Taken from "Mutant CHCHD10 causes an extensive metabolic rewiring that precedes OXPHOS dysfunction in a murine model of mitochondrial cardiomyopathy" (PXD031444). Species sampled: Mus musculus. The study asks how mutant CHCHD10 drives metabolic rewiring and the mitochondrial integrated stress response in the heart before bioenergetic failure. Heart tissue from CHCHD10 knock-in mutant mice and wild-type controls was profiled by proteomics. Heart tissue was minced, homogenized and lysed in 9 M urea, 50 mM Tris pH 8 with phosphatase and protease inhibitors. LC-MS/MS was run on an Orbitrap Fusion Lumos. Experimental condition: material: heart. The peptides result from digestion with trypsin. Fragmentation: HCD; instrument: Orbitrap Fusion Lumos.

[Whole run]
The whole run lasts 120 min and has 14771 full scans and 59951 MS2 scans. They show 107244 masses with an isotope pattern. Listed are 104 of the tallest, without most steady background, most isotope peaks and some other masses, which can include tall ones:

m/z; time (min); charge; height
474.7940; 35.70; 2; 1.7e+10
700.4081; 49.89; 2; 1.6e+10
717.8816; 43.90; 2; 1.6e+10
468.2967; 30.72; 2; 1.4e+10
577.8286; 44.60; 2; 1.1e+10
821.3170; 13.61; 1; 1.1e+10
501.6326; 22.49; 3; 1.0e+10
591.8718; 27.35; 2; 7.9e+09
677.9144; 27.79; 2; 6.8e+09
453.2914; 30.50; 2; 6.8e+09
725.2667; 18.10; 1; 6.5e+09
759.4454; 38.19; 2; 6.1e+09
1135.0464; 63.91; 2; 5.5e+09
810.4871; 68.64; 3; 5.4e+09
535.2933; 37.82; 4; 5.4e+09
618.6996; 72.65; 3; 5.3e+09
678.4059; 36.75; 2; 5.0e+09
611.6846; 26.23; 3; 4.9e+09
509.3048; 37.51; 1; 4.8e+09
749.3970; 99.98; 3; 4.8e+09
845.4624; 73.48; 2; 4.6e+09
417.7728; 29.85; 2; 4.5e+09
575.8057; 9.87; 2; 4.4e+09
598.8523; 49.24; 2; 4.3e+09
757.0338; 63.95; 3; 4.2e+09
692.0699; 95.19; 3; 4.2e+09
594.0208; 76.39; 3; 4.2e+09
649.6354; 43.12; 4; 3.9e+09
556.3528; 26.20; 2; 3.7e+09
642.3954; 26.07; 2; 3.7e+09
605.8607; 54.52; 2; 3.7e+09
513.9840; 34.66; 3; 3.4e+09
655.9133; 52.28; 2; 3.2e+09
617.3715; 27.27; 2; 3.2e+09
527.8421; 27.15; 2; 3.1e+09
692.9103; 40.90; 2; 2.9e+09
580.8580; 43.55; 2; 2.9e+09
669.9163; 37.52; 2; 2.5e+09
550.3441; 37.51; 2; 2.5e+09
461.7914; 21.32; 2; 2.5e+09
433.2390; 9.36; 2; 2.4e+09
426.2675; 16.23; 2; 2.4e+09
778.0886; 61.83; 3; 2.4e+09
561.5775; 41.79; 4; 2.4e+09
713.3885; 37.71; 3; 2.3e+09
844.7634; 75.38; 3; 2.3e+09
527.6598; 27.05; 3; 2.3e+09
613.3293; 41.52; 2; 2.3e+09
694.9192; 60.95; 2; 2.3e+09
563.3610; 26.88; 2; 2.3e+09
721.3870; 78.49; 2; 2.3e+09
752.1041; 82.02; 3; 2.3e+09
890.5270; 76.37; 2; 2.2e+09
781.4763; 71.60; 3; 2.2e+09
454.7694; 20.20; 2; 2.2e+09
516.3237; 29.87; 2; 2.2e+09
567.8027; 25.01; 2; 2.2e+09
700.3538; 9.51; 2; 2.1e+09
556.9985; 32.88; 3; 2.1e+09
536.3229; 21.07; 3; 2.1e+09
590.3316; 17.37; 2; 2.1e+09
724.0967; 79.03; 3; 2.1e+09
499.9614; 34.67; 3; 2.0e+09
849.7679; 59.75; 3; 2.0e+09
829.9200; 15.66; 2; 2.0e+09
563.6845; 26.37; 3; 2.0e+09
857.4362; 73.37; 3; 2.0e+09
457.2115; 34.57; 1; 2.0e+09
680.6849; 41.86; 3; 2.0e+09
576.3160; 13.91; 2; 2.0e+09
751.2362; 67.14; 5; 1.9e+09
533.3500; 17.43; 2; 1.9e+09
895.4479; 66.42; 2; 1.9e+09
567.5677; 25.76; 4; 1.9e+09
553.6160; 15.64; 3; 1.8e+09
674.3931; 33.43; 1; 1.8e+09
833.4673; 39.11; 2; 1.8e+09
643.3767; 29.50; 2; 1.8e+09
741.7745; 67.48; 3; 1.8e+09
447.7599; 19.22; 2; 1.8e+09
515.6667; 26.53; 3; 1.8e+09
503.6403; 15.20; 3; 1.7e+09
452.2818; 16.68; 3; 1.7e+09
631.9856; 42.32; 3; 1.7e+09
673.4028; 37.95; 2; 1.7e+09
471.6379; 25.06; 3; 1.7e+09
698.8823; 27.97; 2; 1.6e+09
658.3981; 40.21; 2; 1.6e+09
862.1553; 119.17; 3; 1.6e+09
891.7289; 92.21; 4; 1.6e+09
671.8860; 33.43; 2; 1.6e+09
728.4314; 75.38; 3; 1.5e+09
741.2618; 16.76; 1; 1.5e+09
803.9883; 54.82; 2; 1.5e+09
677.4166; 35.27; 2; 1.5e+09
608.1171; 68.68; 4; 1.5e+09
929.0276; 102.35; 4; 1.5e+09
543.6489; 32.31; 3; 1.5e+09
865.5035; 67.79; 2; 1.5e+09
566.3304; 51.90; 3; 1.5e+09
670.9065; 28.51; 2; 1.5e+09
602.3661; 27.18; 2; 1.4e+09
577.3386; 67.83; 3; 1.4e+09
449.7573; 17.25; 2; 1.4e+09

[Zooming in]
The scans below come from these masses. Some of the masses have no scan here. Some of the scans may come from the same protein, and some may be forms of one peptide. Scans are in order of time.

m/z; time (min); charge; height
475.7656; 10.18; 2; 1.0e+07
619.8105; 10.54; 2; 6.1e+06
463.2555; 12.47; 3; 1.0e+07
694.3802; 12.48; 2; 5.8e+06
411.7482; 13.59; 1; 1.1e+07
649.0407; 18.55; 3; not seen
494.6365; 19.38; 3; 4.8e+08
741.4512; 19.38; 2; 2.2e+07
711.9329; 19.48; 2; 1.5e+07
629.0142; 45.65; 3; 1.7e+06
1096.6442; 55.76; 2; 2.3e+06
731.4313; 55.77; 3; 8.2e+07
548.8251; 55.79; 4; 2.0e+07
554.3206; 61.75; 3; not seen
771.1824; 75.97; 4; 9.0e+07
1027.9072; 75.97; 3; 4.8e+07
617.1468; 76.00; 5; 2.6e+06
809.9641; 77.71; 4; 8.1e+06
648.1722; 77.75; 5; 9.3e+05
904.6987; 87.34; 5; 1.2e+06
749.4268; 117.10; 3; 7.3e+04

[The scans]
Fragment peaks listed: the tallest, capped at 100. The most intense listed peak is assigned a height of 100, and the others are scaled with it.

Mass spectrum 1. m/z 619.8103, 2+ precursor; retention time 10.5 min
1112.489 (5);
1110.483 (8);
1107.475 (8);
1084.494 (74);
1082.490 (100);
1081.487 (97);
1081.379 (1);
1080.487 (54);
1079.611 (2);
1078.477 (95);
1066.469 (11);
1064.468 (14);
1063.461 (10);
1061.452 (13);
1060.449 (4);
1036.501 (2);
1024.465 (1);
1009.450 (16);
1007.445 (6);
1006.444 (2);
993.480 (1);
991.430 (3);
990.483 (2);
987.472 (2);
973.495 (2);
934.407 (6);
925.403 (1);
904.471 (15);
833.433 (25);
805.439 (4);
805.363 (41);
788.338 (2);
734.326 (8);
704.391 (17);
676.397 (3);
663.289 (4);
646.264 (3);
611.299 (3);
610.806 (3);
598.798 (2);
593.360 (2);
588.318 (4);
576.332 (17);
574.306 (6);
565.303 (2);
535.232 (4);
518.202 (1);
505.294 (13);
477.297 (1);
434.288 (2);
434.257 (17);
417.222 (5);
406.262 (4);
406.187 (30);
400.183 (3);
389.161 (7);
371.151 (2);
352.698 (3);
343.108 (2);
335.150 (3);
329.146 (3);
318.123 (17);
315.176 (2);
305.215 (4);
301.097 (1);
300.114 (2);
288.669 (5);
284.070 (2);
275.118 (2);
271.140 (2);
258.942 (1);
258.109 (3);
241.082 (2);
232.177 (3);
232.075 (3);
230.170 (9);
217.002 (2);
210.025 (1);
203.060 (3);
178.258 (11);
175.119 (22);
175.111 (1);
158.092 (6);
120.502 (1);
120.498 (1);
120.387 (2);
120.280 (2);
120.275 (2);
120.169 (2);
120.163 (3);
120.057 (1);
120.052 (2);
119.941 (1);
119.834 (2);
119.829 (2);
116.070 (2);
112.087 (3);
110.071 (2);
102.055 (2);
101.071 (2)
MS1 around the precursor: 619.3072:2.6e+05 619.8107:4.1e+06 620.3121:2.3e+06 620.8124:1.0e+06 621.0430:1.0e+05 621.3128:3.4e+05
Identified fragments: 805.363 y7, 406.187 y3, 833.433 b5, 175.119 y1, 576.332 b3, 704.391 b4, 434.257 b1, 318.123 y2-NH3, 904.471 b6, 505.294 b2, 734.326 y6, 389.161 y3-NH3, 158.092 y1-NH3, 663.289 y5, 535.232 y4, 805.439 a5, 406.262 a1, 305.215 cleaved tag, 611.299 prec-NH3 2+, 112.087 imm. R-NH3, 335.150 y2, 676.397 a4, 646.264 y5-NH3, 400.183 internal AAQE, 329.146 internal AQE, 610.806 prec-H2O 2+, 788.338 y7-NH3, 271.140 internal AAQ, 102.055 imm. E, 101.071 imm. Q, 477.297 a2, 518.202 y4-NH3
Peptide call: (+304.21)-EAAQEAC(+57.02)R (99%)

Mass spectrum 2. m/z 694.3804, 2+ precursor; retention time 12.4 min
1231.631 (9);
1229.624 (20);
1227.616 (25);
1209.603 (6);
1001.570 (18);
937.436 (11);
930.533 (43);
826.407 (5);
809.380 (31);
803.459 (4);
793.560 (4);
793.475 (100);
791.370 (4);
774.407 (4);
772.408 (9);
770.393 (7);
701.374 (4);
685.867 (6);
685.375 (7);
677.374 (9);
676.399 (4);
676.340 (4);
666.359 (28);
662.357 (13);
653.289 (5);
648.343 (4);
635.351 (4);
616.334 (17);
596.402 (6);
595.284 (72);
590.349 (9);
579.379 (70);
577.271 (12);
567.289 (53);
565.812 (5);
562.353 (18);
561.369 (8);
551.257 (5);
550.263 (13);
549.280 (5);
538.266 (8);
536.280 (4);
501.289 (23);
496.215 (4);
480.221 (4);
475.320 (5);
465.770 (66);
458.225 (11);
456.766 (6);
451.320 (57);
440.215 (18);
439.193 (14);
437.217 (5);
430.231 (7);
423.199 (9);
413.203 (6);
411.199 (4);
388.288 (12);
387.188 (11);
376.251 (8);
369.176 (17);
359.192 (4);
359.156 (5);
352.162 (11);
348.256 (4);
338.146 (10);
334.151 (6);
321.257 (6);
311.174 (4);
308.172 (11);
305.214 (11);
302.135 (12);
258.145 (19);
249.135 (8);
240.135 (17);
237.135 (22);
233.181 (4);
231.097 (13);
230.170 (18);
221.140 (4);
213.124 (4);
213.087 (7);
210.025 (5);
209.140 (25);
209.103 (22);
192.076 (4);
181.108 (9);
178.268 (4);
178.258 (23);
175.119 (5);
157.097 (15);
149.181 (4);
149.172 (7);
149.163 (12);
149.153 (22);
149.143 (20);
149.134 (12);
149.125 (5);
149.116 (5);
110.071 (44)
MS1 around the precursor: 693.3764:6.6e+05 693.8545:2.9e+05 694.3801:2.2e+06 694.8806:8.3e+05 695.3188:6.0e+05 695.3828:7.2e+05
Identified fragments: 793.475 y4, 595.284 b6, 579.379 y2, 465.770 y5 2+, 451.320 y1, 567.289 a6, 110.071 imm. H, 930.533 y5, 809.380 b8, 209.140 internal HV-CO, 501.289 y6 2+, 237.135 internal HV, 209.103 internal AH, 258.145 b3, 1001.570 y6, 562.353 y2-NH3, 440.215 b5-H2O, 616.334 y8 2+, 369.176 b4-H2O, 240.135 b3-H2O, 157.097 b2, 439.193 internal TEAH, 231.097 internal TE, 302.135 internal TEA, 577.271 b6-H2O, 308.172 internal AHV, 387.188 b4, 458.225 b5, 937.436 b9, 305.214 cleaved tag, 352.162 internal HVD, 338.146 internal EAH, 181.108 internal AH-CO, 677.374 y3-NH3, 423.199 internal AHVD, 561.369 y2-H2O, 685.375 prec-H2O 2+, 213.087 internal TE-H2O, 430.231 a5, 685.867 prec-NH3 2+, 456.766 y5-H2O 2+, 565.812 y7 2+, 437.217 internal EAHV, 676.399 y3-H2O, 791.370 b8-H2O, 359.192 a4, 480.221 internal HVDQ, 676.340 b7-H2O
Peptide call: GVTEAHVDQK(+304.21) (99%)

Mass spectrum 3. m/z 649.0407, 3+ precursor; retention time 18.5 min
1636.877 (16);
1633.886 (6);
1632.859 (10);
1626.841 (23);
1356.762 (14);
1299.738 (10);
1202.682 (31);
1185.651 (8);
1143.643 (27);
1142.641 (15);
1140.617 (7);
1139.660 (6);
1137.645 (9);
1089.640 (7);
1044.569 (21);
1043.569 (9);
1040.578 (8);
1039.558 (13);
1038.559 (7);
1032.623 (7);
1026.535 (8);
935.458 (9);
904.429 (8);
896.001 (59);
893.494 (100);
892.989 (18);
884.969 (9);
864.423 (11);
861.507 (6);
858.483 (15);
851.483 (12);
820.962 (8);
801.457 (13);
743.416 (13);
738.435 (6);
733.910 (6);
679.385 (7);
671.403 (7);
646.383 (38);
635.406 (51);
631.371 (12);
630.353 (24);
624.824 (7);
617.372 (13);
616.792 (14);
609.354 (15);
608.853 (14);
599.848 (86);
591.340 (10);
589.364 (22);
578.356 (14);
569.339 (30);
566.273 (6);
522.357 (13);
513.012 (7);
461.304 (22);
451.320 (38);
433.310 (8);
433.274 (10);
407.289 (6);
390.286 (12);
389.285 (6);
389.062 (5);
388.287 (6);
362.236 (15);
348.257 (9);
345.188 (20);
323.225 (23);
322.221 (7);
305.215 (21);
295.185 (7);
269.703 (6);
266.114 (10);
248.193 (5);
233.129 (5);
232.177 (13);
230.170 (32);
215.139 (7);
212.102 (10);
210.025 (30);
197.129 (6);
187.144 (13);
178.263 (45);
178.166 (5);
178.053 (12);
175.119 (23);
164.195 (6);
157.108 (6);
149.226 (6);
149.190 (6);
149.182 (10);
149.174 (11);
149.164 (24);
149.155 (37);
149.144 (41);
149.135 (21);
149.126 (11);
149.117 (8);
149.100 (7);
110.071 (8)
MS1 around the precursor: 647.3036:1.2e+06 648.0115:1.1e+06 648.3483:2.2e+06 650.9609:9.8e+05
Identified fragments: 646.383 b4, 1202.682 y9, 175.119 y1, 461.304 b2, 589.364 b3, 305.215 cleaved tag, 345.188 y3, 362.236 b1, 1356.762 y11, 1299.738 y10, 1185.651 y9-NH3, 433.310 a2, 1032.623 y7, 1089.640 y8, 733.910 y12-H2O 2+, 157.108 y1-H2O
Peptide call: (+304.21)-GVQGPP(+15.99)GPTGK(+304.21)P(+15.99)GR (40%)

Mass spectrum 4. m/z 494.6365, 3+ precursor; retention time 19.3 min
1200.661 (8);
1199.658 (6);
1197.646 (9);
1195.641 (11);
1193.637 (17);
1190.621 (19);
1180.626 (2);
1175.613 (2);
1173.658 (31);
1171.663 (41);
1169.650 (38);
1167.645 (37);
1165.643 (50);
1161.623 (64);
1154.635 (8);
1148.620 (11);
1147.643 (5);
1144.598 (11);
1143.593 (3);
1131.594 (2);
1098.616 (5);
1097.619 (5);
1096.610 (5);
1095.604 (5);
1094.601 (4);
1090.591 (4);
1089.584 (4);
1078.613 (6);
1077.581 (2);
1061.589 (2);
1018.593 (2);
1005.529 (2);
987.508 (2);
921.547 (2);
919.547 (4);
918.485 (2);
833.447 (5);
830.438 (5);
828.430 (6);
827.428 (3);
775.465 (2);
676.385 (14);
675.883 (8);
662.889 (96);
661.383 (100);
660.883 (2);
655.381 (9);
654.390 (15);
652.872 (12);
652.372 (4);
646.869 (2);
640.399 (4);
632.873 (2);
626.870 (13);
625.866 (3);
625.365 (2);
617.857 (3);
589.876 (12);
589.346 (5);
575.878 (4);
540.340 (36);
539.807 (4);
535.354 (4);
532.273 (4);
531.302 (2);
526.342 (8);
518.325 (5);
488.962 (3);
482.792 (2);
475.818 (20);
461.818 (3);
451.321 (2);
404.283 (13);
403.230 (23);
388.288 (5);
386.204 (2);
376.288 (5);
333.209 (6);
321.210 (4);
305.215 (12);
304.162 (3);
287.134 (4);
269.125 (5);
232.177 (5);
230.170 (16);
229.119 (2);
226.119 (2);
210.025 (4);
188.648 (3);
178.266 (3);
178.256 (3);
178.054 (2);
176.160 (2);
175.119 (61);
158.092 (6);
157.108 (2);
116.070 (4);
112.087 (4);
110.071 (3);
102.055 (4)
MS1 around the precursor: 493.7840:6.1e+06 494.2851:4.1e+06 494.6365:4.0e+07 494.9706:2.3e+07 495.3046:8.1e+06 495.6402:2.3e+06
Identified fragments: 175.119 y1, 540.340 b4 2+, 403.230 y3, 475.818 b3 2+, 654.390 b6 2+, 404.283 b1, 589.876 b5 2+, 305.215 cleaved tag, 158.092 y1-NH3, 1078.613 y6, 376.288 a1, 518.325 b2, 102.055 imm. E, 112.087 imm. R-NH3, 539.807 y6 2+, 287.134 y2-NH3, 532.273 y4, 304.162 y2, 488.962 prec-NH3 3+, 157.108 y1-H2O, 1061.589 y6-NH3, 482.792 y5 2+, 775.465 internal NK(+304.21)EV, 531.302 y6-NH3 2+, 386.204 y3-NH3
Peptide call: (+304.21)-VNK(+304.21)EVER (99%)

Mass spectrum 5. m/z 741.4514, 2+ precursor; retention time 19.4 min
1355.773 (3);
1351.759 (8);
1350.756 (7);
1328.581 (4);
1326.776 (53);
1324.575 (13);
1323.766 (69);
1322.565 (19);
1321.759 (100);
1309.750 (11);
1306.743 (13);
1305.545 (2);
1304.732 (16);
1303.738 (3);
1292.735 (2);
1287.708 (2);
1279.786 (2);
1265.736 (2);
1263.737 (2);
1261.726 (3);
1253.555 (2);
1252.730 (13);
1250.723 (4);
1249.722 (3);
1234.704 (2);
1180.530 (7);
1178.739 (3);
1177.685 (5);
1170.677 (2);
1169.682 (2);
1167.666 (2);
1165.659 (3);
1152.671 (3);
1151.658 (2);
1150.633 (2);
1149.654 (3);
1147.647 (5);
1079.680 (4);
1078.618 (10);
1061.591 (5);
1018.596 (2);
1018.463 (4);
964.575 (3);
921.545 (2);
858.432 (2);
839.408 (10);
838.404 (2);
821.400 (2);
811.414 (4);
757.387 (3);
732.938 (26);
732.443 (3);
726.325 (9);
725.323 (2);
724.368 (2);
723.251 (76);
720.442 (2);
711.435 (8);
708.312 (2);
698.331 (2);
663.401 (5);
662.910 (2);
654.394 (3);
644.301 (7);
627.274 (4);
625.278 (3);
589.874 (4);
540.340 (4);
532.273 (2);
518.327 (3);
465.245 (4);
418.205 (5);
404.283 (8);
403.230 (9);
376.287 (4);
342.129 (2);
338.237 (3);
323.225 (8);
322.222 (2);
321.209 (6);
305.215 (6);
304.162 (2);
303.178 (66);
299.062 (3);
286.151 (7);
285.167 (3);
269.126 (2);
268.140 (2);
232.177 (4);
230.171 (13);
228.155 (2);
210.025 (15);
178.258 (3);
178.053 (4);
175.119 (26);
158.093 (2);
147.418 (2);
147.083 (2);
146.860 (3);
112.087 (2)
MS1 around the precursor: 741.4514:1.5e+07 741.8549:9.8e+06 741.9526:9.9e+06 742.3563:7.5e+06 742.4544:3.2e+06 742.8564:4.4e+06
Same neutral mass as scan 4, at another charge and at about the same time. Recurring here: that scan's b4 2+, b5 2+, b6 2+, y1, y2, y3, y4 and y6.
Identified fragments: 732.938 prec-NH3 2+, 175.119 y1, 1078.618 y6, 403.230 y3, 404.283 b1, 286.151 y2-H2O, 305.215 cleaved tag, 1061.591 y6-NH3, 376.287 a1, 589.874 b5 2+, 1079.680 b4, 540.340 b4 2+, 654.394 b6 2+, 518.327 b2, 732.443 prec-H2O 2+, 964.575 y5, 1178.739 b5, 532.273 y4, 304.162 y2, 158.093 y1-NH3, 112.087 imm. R-NH3
Peptide call: (+304.21)-VNK(+304.21)EVER (99%)
Probably mixed in: (+304.21)-C(+57.02)C(+57.02)TLPEDQR [z=2] - 303.178 y2, 418.205 y3, 625.278 b2, 644.301 y5, 726.325 b3, 757.387 y6, 839.408 b4, 858.432 y7, 1018.463 y8, 1180.530 b7

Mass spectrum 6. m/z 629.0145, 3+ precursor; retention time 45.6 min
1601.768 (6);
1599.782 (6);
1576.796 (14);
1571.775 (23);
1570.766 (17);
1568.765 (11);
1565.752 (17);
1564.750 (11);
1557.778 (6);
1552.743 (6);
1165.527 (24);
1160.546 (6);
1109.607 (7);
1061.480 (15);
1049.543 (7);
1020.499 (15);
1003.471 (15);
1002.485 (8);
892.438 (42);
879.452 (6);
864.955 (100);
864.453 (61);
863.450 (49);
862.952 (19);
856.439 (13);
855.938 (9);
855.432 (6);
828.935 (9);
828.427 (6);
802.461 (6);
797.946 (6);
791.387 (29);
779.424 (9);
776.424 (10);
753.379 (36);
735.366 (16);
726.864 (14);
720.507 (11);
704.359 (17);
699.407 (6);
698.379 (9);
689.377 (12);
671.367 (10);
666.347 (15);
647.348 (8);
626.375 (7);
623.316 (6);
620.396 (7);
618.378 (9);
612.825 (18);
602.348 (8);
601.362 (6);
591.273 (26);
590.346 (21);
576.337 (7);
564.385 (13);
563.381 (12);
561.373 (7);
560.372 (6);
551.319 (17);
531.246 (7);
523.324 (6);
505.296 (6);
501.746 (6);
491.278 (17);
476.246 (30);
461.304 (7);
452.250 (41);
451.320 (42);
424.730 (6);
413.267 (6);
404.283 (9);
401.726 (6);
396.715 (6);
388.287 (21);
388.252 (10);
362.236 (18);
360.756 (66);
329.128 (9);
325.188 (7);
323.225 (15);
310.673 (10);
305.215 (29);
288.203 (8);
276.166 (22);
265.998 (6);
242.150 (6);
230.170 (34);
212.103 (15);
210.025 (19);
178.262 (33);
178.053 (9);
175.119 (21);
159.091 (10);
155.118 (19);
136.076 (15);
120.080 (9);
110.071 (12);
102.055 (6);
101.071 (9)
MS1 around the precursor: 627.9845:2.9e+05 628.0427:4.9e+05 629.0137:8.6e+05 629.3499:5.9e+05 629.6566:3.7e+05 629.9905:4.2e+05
Identified fragments: 360.756 y3 2+, 451.320 y1, 305.215 cleaved tag, 1165.527 b7, 590.346 b3, 362.236 b1, 491.278 b2, 720.507 y3, 776.424 b4, 159.091 imm. W, 1109.607 y6, 102.055 imm. E
Peptide call: (+304.21)-GEVWC(+57.02)NDIRK(+304.21) (95%)

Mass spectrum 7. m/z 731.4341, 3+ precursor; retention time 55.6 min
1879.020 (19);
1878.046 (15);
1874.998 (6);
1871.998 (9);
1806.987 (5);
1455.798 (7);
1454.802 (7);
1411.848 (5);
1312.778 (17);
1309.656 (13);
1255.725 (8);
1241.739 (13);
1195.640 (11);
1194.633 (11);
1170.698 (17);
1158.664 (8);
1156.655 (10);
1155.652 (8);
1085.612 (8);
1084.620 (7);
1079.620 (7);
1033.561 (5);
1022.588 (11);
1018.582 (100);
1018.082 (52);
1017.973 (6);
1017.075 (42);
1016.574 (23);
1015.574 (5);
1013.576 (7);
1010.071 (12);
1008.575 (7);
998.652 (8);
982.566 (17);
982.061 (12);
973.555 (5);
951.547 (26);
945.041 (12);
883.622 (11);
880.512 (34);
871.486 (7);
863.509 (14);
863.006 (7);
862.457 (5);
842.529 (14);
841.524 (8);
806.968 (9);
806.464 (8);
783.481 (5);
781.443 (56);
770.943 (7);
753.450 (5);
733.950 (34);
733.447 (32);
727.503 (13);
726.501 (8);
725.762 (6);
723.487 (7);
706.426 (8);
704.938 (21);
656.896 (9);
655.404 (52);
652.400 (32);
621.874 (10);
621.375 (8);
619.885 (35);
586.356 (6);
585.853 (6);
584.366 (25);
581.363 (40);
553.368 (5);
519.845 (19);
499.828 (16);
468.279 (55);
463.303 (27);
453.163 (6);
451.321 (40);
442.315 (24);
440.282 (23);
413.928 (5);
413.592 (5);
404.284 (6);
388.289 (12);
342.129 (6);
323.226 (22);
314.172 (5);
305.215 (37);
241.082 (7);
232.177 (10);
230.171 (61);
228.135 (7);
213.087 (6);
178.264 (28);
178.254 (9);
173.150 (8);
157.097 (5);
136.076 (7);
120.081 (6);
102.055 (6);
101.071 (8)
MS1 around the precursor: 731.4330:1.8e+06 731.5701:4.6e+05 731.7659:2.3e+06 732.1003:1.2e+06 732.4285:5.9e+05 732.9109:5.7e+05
Identified fragments: 781.443 b4, 468.279 b1, 451.321 y1, 581.363 b2, 305.215 cleaved tag, 880.512 b5, 652.400 b3, 951.547 b6, 442.315 y2 2+, 440.282 a1, 1170.698 y5, 1312.778 y7, 499.828 y3 2+, 1309.656 b10, 1241.739 y6, 1194.633 b9, 1195.640 b9 13C, 883.622 y2, 1022.588 b7, 621.874 y6 2+ 13C, 656.896 y7 2+, 806.968 y10 2+ 13C, 806.464 y10 2+, 706.426 y8 2+, 998.652 y3, 621.375 y6 2+, 871.486 b11 2+, 136.076 imm. Y, 863.006 y11 2+, 770.943 y9 2+, 586.356 y5 2+ 13C, 102.055 imm. E, 585.853 y5 2+, 725.762 prec-NH3 3+, 753.450 a4, 1411.848 y8, 553.368 a2, 314.172 internal LAE
Peptide call: (+304.21)-YLAEVAAGDDK(+304.21)K(+304.21) (99%)

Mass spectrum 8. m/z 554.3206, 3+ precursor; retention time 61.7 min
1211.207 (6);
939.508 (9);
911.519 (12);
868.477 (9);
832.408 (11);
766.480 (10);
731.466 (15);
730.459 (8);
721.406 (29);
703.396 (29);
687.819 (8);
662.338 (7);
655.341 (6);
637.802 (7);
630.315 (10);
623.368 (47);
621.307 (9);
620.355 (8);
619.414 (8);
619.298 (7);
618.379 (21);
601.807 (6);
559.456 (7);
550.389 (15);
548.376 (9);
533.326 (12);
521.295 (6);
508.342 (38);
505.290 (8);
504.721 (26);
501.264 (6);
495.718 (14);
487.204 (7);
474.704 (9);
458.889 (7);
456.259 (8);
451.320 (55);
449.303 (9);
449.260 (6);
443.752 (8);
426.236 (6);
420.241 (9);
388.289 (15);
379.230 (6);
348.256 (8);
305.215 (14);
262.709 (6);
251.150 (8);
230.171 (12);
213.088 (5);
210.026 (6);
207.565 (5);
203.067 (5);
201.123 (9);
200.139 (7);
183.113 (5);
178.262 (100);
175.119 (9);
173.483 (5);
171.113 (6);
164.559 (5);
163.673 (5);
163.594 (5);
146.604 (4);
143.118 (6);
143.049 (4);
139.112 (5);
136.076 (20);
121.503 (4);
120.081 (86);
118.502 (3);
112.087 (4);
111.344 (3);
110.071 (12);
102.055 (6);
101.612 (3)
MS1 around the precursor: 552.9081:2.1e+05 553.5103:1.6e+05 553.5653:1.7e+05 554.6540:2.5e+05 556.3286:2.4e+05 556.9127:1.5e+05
Identified fragments: 120.081 imm. F, 451.320 y1, 623.368 y3, 508.342 y2, 721.406 b4, 703.396 b4-H2O, 305.215 cleaved tag, 533.326 b2, 911.519 a6, 939.508 b6, 420.241 b1, 868.477 b5, 620.355 b3, 521.295 y7 2+
Peptide call: (+304.21)-N(+0.98)LSTFAVDGK(+304.21) (99%)

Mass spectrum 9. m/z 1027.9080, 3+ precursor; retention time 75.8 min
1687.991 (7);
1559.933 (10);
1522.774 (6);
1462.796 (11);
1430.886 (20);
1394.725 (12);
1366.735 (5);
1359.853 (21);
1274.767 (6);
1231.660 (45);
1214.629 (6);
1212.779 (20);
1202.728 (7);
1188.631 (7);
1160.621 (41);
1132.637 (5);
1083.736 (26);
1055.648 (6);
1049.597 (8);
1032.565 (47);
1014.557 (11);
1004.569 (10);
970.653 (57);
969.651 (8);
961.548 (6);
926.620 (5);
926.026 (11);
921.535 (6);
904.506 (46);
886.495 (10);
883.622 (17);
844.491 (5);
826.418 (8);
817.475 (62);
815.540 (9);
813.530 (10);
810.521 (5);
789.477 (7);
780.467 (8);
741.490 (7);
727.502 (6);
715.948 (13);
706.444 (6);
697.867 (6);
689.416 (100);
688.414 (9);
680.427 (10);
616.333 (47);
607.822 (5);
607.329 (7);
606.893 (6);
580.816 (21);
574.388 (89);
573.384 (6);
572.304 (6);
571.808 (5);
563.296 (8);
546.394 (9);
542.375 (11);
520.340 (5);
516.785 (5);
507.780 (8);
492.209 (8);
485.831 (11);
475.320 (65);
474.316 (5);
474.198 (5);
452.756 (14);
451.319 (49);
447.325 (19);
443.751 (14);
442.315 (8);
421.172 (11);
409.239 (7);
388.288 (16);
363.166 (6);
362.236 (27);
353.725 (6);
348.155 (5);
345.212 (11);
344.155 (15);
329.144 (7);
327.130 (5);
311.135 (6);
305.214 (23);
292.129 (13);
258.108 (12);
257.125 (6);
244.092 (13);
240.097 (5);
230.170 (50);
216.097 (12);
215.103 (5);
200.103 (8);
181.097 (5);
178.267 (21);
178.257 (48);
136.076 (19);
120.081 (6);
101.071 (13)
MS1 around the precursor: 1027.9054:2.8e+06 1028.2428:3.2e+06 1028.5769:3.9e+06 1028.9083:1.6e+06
Identified fragments: 689.416 b4, 574.388 b3, 475.320 b2, 817.475 b5, 970.653 y3, 451.319 y1, 1032.565 b7, 904.506 b6, 1231.660 b9, 1160.621 b8, 362.236 b1, 1083.736 y4, 305.214 cleaved tag, 1359.853 y6, 1212.779 y5, 1430.886 y7, 136.076 imm. Y, 447.325 a2, 883.622 y2, 344.155 internal QSQ, 244.092 internal DQ, 715.948 y7 2+, 292.129 internal YQ, 101.071 imm. Q, 258.108 internal QE, 216.097 internal QS, 1394.725 b10, 485.831 y3 2+, 1014.557 b7-H2O, 421.172 internal YQE, 926.026 y10 2+, 542.375 y4 2+, 1559.933 y8, 680.427 y6 2+, 886.495 b6-H2O, 1004.569 a7, 546.394 a3, 492.209 internal AYQE, 442.315 y2 2+, 780.467 y8 2+, 200.103 internal QA, 789.477 a5, 329.144 internal QEA, 1188.631 y15-NH3 2+, 1687.991 y9, 311.135 internal QEA-H2O, 120.081 imm. F, 961.548 y11 2+, 257.125 internal QQ, 363.166 internal QAY, 1214.629 b9-NH3, 1522.774 b11, 606.893 y5 2+, 844.491 y9 2+, 520.340 internal SK(+304.21), 348.155 internal EAF, 215.103 internal VD, 1366.735 a10, 240.097 internal QE-H2O
Peptide call: (+304.21)-GIVDQSQQAYQEAFEISK(+304.21)K(+304.21) (99%)

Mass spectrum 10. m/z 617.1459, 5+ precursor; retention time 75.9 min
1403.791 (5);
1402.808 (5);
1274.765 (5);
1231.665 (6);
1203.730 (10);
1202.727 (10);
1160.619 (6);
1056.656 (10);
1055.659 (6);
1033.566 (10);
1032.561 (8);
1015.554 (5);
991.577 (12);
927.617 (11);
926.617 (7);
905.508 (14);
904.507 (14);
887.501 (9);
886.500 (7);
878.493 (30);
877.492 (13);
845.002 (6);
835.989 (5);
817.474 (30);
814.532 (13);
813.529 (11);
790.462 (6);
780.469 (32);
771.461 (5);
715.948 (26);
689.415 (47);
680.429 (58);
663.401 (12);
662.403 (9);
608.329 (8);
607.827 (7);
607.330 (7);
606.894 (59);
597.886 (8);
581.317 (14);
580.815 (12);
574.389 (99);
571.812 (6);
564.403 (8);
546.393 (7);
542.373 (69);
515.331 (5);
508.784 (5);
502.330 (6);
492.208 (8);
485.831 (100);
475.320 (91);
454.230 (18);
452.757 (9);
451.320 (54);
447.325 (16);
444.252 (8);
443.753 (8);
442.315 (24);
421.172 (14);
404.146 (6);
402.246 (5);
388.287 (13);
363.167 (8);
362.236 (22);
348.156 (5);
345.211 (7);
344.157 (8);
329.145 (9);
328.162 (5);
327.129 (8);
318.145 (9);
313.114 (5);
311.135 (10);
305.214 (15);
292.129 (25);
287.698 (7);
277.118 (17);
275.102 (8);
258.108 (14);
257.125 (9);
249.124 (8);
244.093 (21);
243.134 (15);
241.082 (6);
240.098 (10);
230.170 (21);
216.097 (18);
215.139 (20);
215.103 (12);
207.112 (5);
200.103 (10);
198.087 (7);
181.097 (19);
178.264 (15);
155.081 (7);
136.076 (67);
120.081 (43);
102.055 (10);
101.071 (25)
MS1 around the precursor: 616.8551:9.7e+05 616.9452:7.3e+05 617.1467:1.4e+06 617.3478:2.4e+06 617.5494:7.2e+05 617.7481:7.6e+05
Same neutral mass as scan 9, at another charge and at about the same time. Recurring here: scan 9's y1, y2 2+, y3 2+, y4 2+, y5 2+, y6 2+, y7 2+ and y8 2+.
Identified fragments: 485.831 y3 2+, 574.389 b3, 475.320 b2, 542.373 y4 2+, 136.076 imm. Y, 606.894 y5 2+, 680.429 y6 2+, 451.320 y1, 689.415 b4, 120.081 imm. F, 780.469 y8 2+, 817.474 b5, 715.948 y7 2+, 101.071 imm. Q, 292.129 internal YQ, 442.315 y2 2+, 362.236 b1, 244.093 internal DQ, 215.139 internal EI-CO, 216.097 internal QS, 277.118 internal FE, 447.325 a2, 243.134 internal EI, 305.214 cleaved tag, 258.108 internal QE, 905.508 b6 13C, 904.507 b6, 421.172 internal YQE, 215.103 internal VD, 240.098 internal QE-H2O, 1033.566 b7 13C, 200.103 internal QA, 311.135 internal QEA-H2O, 102.055 imm. E, 329.145 internal QEA, 257.125 internal QQ, 344.157 internal QSQ, 1032.561 b7, 597.886 y5-H2O 2+, 363.167 internal QAY, 492.208 internal AYQE, 249.124 internal FE-CO, 198.087 internal QS-H2O, 886.500 b6-H2O, 546.393 a3, 1231.665 b9, 1160.619 b8, 771.461 y8-H2O 2+, 835.989 y9-NH3 2+, 348.156 internal EAF, 328.162 internal QQA
Peptide call: (+304.21)-GIVDQSQQAYQEAFEISK(+304.21)K(+304.21) (99%)

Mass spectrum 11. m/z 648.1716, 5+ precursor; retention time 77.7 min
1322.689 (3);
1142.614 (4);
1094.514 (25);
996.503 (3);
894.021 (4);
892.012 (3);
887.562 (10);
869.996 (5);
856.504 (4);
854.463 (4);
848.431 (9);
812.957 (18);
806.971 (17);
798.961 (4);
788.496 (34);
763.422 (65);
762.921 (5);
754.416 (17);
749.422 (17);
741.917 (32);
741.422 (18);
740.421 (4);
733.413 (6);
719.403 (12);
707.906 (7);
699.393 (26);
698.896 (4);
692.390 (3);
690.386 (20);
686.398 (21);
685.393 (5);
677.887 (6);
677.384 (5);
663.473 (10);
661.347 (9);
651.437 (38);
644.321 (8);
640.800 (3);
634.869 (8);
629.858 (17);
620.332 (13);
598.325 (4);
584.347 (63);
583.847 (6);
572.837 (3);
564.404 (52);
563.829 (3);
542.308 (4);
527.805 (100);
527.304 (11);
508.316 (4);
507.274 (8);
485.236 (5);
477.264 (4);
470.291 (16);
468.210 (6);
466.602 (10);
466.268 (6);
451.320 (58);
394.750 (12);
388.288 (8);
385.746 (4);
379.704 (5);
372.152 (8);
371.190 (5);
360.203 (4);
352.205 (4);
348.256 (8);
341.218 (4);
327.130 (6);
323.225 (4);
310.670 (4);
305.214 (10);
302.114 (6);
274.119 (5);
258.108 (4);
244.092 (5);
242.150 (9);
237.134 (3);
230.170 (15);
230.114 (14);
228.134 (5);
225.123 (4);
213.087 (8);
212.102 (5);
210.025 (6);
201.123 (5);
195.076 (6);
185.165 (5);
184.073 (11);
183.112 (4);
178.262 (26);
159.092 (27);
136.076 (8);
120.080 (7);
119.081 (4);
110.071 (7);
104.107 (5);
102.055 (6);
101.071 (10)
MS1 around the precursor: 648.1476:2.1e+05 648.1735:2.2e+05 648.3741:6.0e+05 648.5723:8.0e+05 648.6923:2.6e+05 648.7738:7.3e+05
Identified fragments: 527.805 b4 2+, 763.422 b8 2+, 584.347 b5 2+, 451.320 y1, 564.404 y2, 651.437 y3, 788.496 y4, 741.917 y10-NH3 2+, 699.393 b7 2+, 686.398 y9 2+, 690.386 b7-H2O 2+, 812.957 b9 2+, 741.422 y10-H2O 2+, 754.416 b8-H2O 2+, 806.971 y11 2+, 629.858 y8 2+, 470.291 b3 2+, 230.114 internal TQ, 394.750 y4 2+, 305.214 cleaved tag, 887.562 y5, 101.071 imm. Q, 242.150 internal IQ, 372.152 internal NEQ, 507.274 b2, 110.071 imm. H, 102.055 imm. E, 677.887 y9-NH3 2+, 485.236 internal QLNE, 201.123 internal SL, 212.102 internal TQ-H2O, 244.092 internal NE, 228.134 internal QV, 856.504 y12 2+, 385.746 y4-H2O 2+, 183.112 internal SL-H2O, 341.218 internal QVI, 258.108 internal EQ, 508.316 y6 2+, 237.134 internal VH, 563.829 y7-H2O 2+, 572.837 y7 2+
Peptide call: (+304.21)-SDK(+304.21)DLETQVIQLNEQVHSLK(+304.21) (99%)
Probably mixed in: (+304.21)-SNNVEMDWVLK(+304.21) [z=3] - 620.332 b3, 663.473 y3, 719.403 b4, 1094.514 b7

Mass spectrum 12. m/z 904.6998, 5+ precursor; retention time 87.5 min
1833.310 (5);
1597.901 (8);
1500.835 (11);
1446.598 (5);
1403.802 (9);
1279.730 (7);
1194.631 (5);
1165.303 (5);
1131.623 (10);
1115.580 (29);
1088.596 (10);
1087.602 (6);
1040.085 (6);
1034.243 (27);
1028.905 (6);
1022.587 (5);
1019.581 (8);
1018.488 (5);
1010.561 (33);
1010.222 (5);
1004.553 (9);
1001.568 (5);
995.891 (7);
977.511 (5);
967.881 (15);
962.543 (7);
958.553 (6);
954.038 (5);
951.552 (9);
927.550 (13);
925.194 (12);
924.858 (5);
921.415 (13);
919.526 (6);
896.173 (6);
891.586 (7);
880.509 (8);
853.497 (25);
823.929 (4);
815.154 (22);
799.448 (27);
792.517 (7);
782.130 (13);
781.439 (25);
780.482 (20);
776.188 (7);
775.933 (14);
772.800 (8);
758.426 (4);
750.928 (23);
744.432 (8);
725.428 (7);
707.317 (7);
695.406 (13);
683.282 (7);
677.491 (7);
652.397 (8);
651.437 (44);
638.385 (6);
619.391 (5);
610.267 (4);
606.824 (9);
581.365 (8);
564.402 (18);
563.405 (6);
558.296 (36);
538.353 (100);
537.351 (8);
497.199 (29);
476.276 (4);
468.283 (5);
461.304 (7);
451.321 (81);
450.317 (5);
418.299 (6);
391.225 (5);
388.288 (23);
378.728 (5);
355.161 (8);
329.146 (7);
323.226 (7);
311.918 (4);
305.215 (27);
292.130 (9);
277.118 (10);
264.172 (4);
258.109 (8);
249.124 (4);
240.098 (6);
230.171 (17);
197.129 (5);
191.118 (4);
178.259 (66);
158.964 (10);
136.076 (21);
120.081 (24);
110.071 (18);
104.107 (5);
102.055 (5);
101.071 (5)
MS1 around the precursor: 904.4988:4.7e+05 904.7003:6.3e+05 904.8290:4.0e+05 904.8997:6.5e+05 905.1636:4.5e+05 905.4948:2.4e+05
Identified fragments: 538.353 y2, 451.321 y1, 651.437 y3, 1010.561 b20 3+, 1034.243 b21 3+, 305.215 cleaved tag, 853.497 b16 3+, 781.439 b4, 120.081 imm. F, 815.154 b15 3+, 136.076 imm. Y, 780.482 y4, 967.881 b19 3+, 927.550 y5, 782.130 b14 3+, 925.194 b18 3+, 1088.596 b22 3+, 277.118 internal FE, 292.130 internal YQ, 951.552 b6, 744.432 b13 3+, 581.365 b2, 652.397 b3, 258.109 internal QE, 880.509 b5, 725.428 b12 3+, 1279.730 b16 2+, 329.146 internal QEA, 240.098 internal QE-H2O, 896.173 b17 3+, 1022.587 b7, 102.055 imm. E, 468.283 b1, 101.071 imm. Q, 1194.631 b9, 249.124 internal FE-CO
Peptide call: (+304.21)-YLAEVAAGDDK(+304.21)K(+304.21)GIVDQSQQAYQEAFEISK(+304.21) isolated at M+1 (95%)

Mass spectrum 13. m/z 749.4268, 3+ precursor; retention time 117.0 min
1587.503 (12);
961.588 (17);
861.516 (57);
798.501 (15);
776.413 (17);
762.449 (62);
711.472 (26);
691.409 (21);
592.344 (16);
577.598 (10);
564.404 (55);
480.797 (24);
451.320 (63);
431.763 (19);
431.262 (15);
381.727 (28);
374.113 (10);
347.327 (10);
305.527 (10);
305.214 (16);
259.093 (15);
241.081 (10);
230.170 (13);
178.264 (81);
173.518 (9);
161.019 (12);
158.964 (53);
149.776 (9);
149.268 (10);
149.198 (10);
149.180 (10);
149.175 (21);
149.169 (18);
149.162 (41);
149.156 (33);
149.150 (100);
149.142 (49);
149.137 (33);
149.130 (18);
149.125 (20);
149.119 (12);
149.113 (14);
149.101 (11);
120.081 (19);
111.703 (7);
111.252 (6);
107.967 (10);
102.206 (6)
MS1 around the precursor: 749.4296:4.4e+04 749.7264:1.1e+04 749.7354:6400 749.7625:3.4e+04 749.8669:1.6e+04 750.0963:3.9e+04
Identified fragments: 451.320 y1, 762.449 b4, 861.516 b5, 564.404 y2, 711.472 y3, 691.409 b3, 120.081 imm. F, 592.344 b2, 305.214 cleaved tag, 798.501 y4
Peptide call: (+304.21)-TWVAVVEEETSFLK(+304.21) (99%)

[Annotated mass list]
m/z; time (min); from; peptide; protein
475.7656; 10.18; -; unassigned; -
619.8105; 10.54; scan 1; (+304.21)-EAAQEAC(+57.02)R; Mipep
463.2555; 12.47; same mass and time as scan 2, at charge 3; GVTEAHVDQK(+304.21); Gatd3
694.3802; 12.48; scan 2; GVTEAHVDQK(+304.21); Gatd3
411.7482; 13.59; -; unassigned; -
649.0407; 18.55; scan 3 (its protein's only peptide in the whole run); (+304.21)-GVQGPP(+15.99)GPTGK(+304.21)P(+15.99)GR (only a guess); Col5a1, if the peptide is right (rests on one peptide)
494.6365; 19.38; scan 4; (+304.21)-VNK(+304.21)EVER; Gatd3
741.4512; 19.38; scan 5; (+304.21)-VNK(+304.21)EVER; Gatd3
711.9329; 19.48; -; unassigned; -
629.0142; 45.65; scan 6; (+304.21)-GEVWC(+57.02)NDIRK(+304.21); Mipep
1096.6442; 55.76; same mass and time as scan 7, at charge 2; (+304.21)-YLAEVAAGDDK(+304.21)K(+304.21); Ywhaz
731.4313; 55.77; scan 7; (+304.21)-YLAEVAAGDDK(+304.21)K(+304.21); Ywhaz
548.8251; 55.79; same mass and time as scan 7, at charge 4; (+304.21)-YLAEVAAGDDK(+304.21)K(+304.21); Ywhaz
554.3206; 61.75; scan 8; (+304.21)-N(+0.98)LSTFAVDGK(+304.21); Gatd3
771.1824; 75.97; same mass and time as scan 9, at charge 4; (+304.21)-GIVDQSQQAYQEAFEISK(+304.21)K(+304.21); Ywhaz
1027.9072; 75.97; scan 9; (+304.21)-GIVDQSQQAYQEAFEISK(+304.21)K(+304.21); Ywhaz
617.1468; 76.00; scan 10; (+304.21)-GIVDQSQQAYQEAFEISK(+304.21)K(+304.21); Ywhaz
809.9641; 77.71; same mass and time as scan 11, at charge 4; (+304.21)-SDK(+304.21)DLETQVIQLNEQVHSLK(+304.21); Mapre2
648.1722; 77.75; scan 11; (+304.21)-SDK(+304.21)DLETQVIQLNEQVHSLK(+304.21); Mapre2
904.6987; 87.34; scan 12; (+304.21)-YLAEVAAGDDK(+304.21)K(+304.21)GIVDQSQQAYQEAFEISK(+304.21) isolated at M+1; Ywhaz
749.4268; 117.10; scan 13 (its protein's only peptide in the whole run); (+304.21)-TWVAVVEEETSFLK(+304.21); Mtcp1 (rests on one peptide)

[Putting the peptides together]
- Scans 1 and 6: 2 peptides of Mitochondrial intermediate peptidase (Mipep, A6H611). These scans cover residues 134-141 and 408-417 of its 711 residues.
- Scans 2, 4, 5 and 8: 3 peptides of Glutamine amidotransferase-like class 1 domain-containing protein 3, mitochondrial (Gatd3, Q9D172). These scans cover residues 140-149, 153-159 and 222-231 of its 266 residues.
- Scans 7, 9, 10 and 12: 3 peptides of 14-3-3 protein zeta/delta (Ywhaz, P63101). These scans cover residues 128-158 of its 245 residues.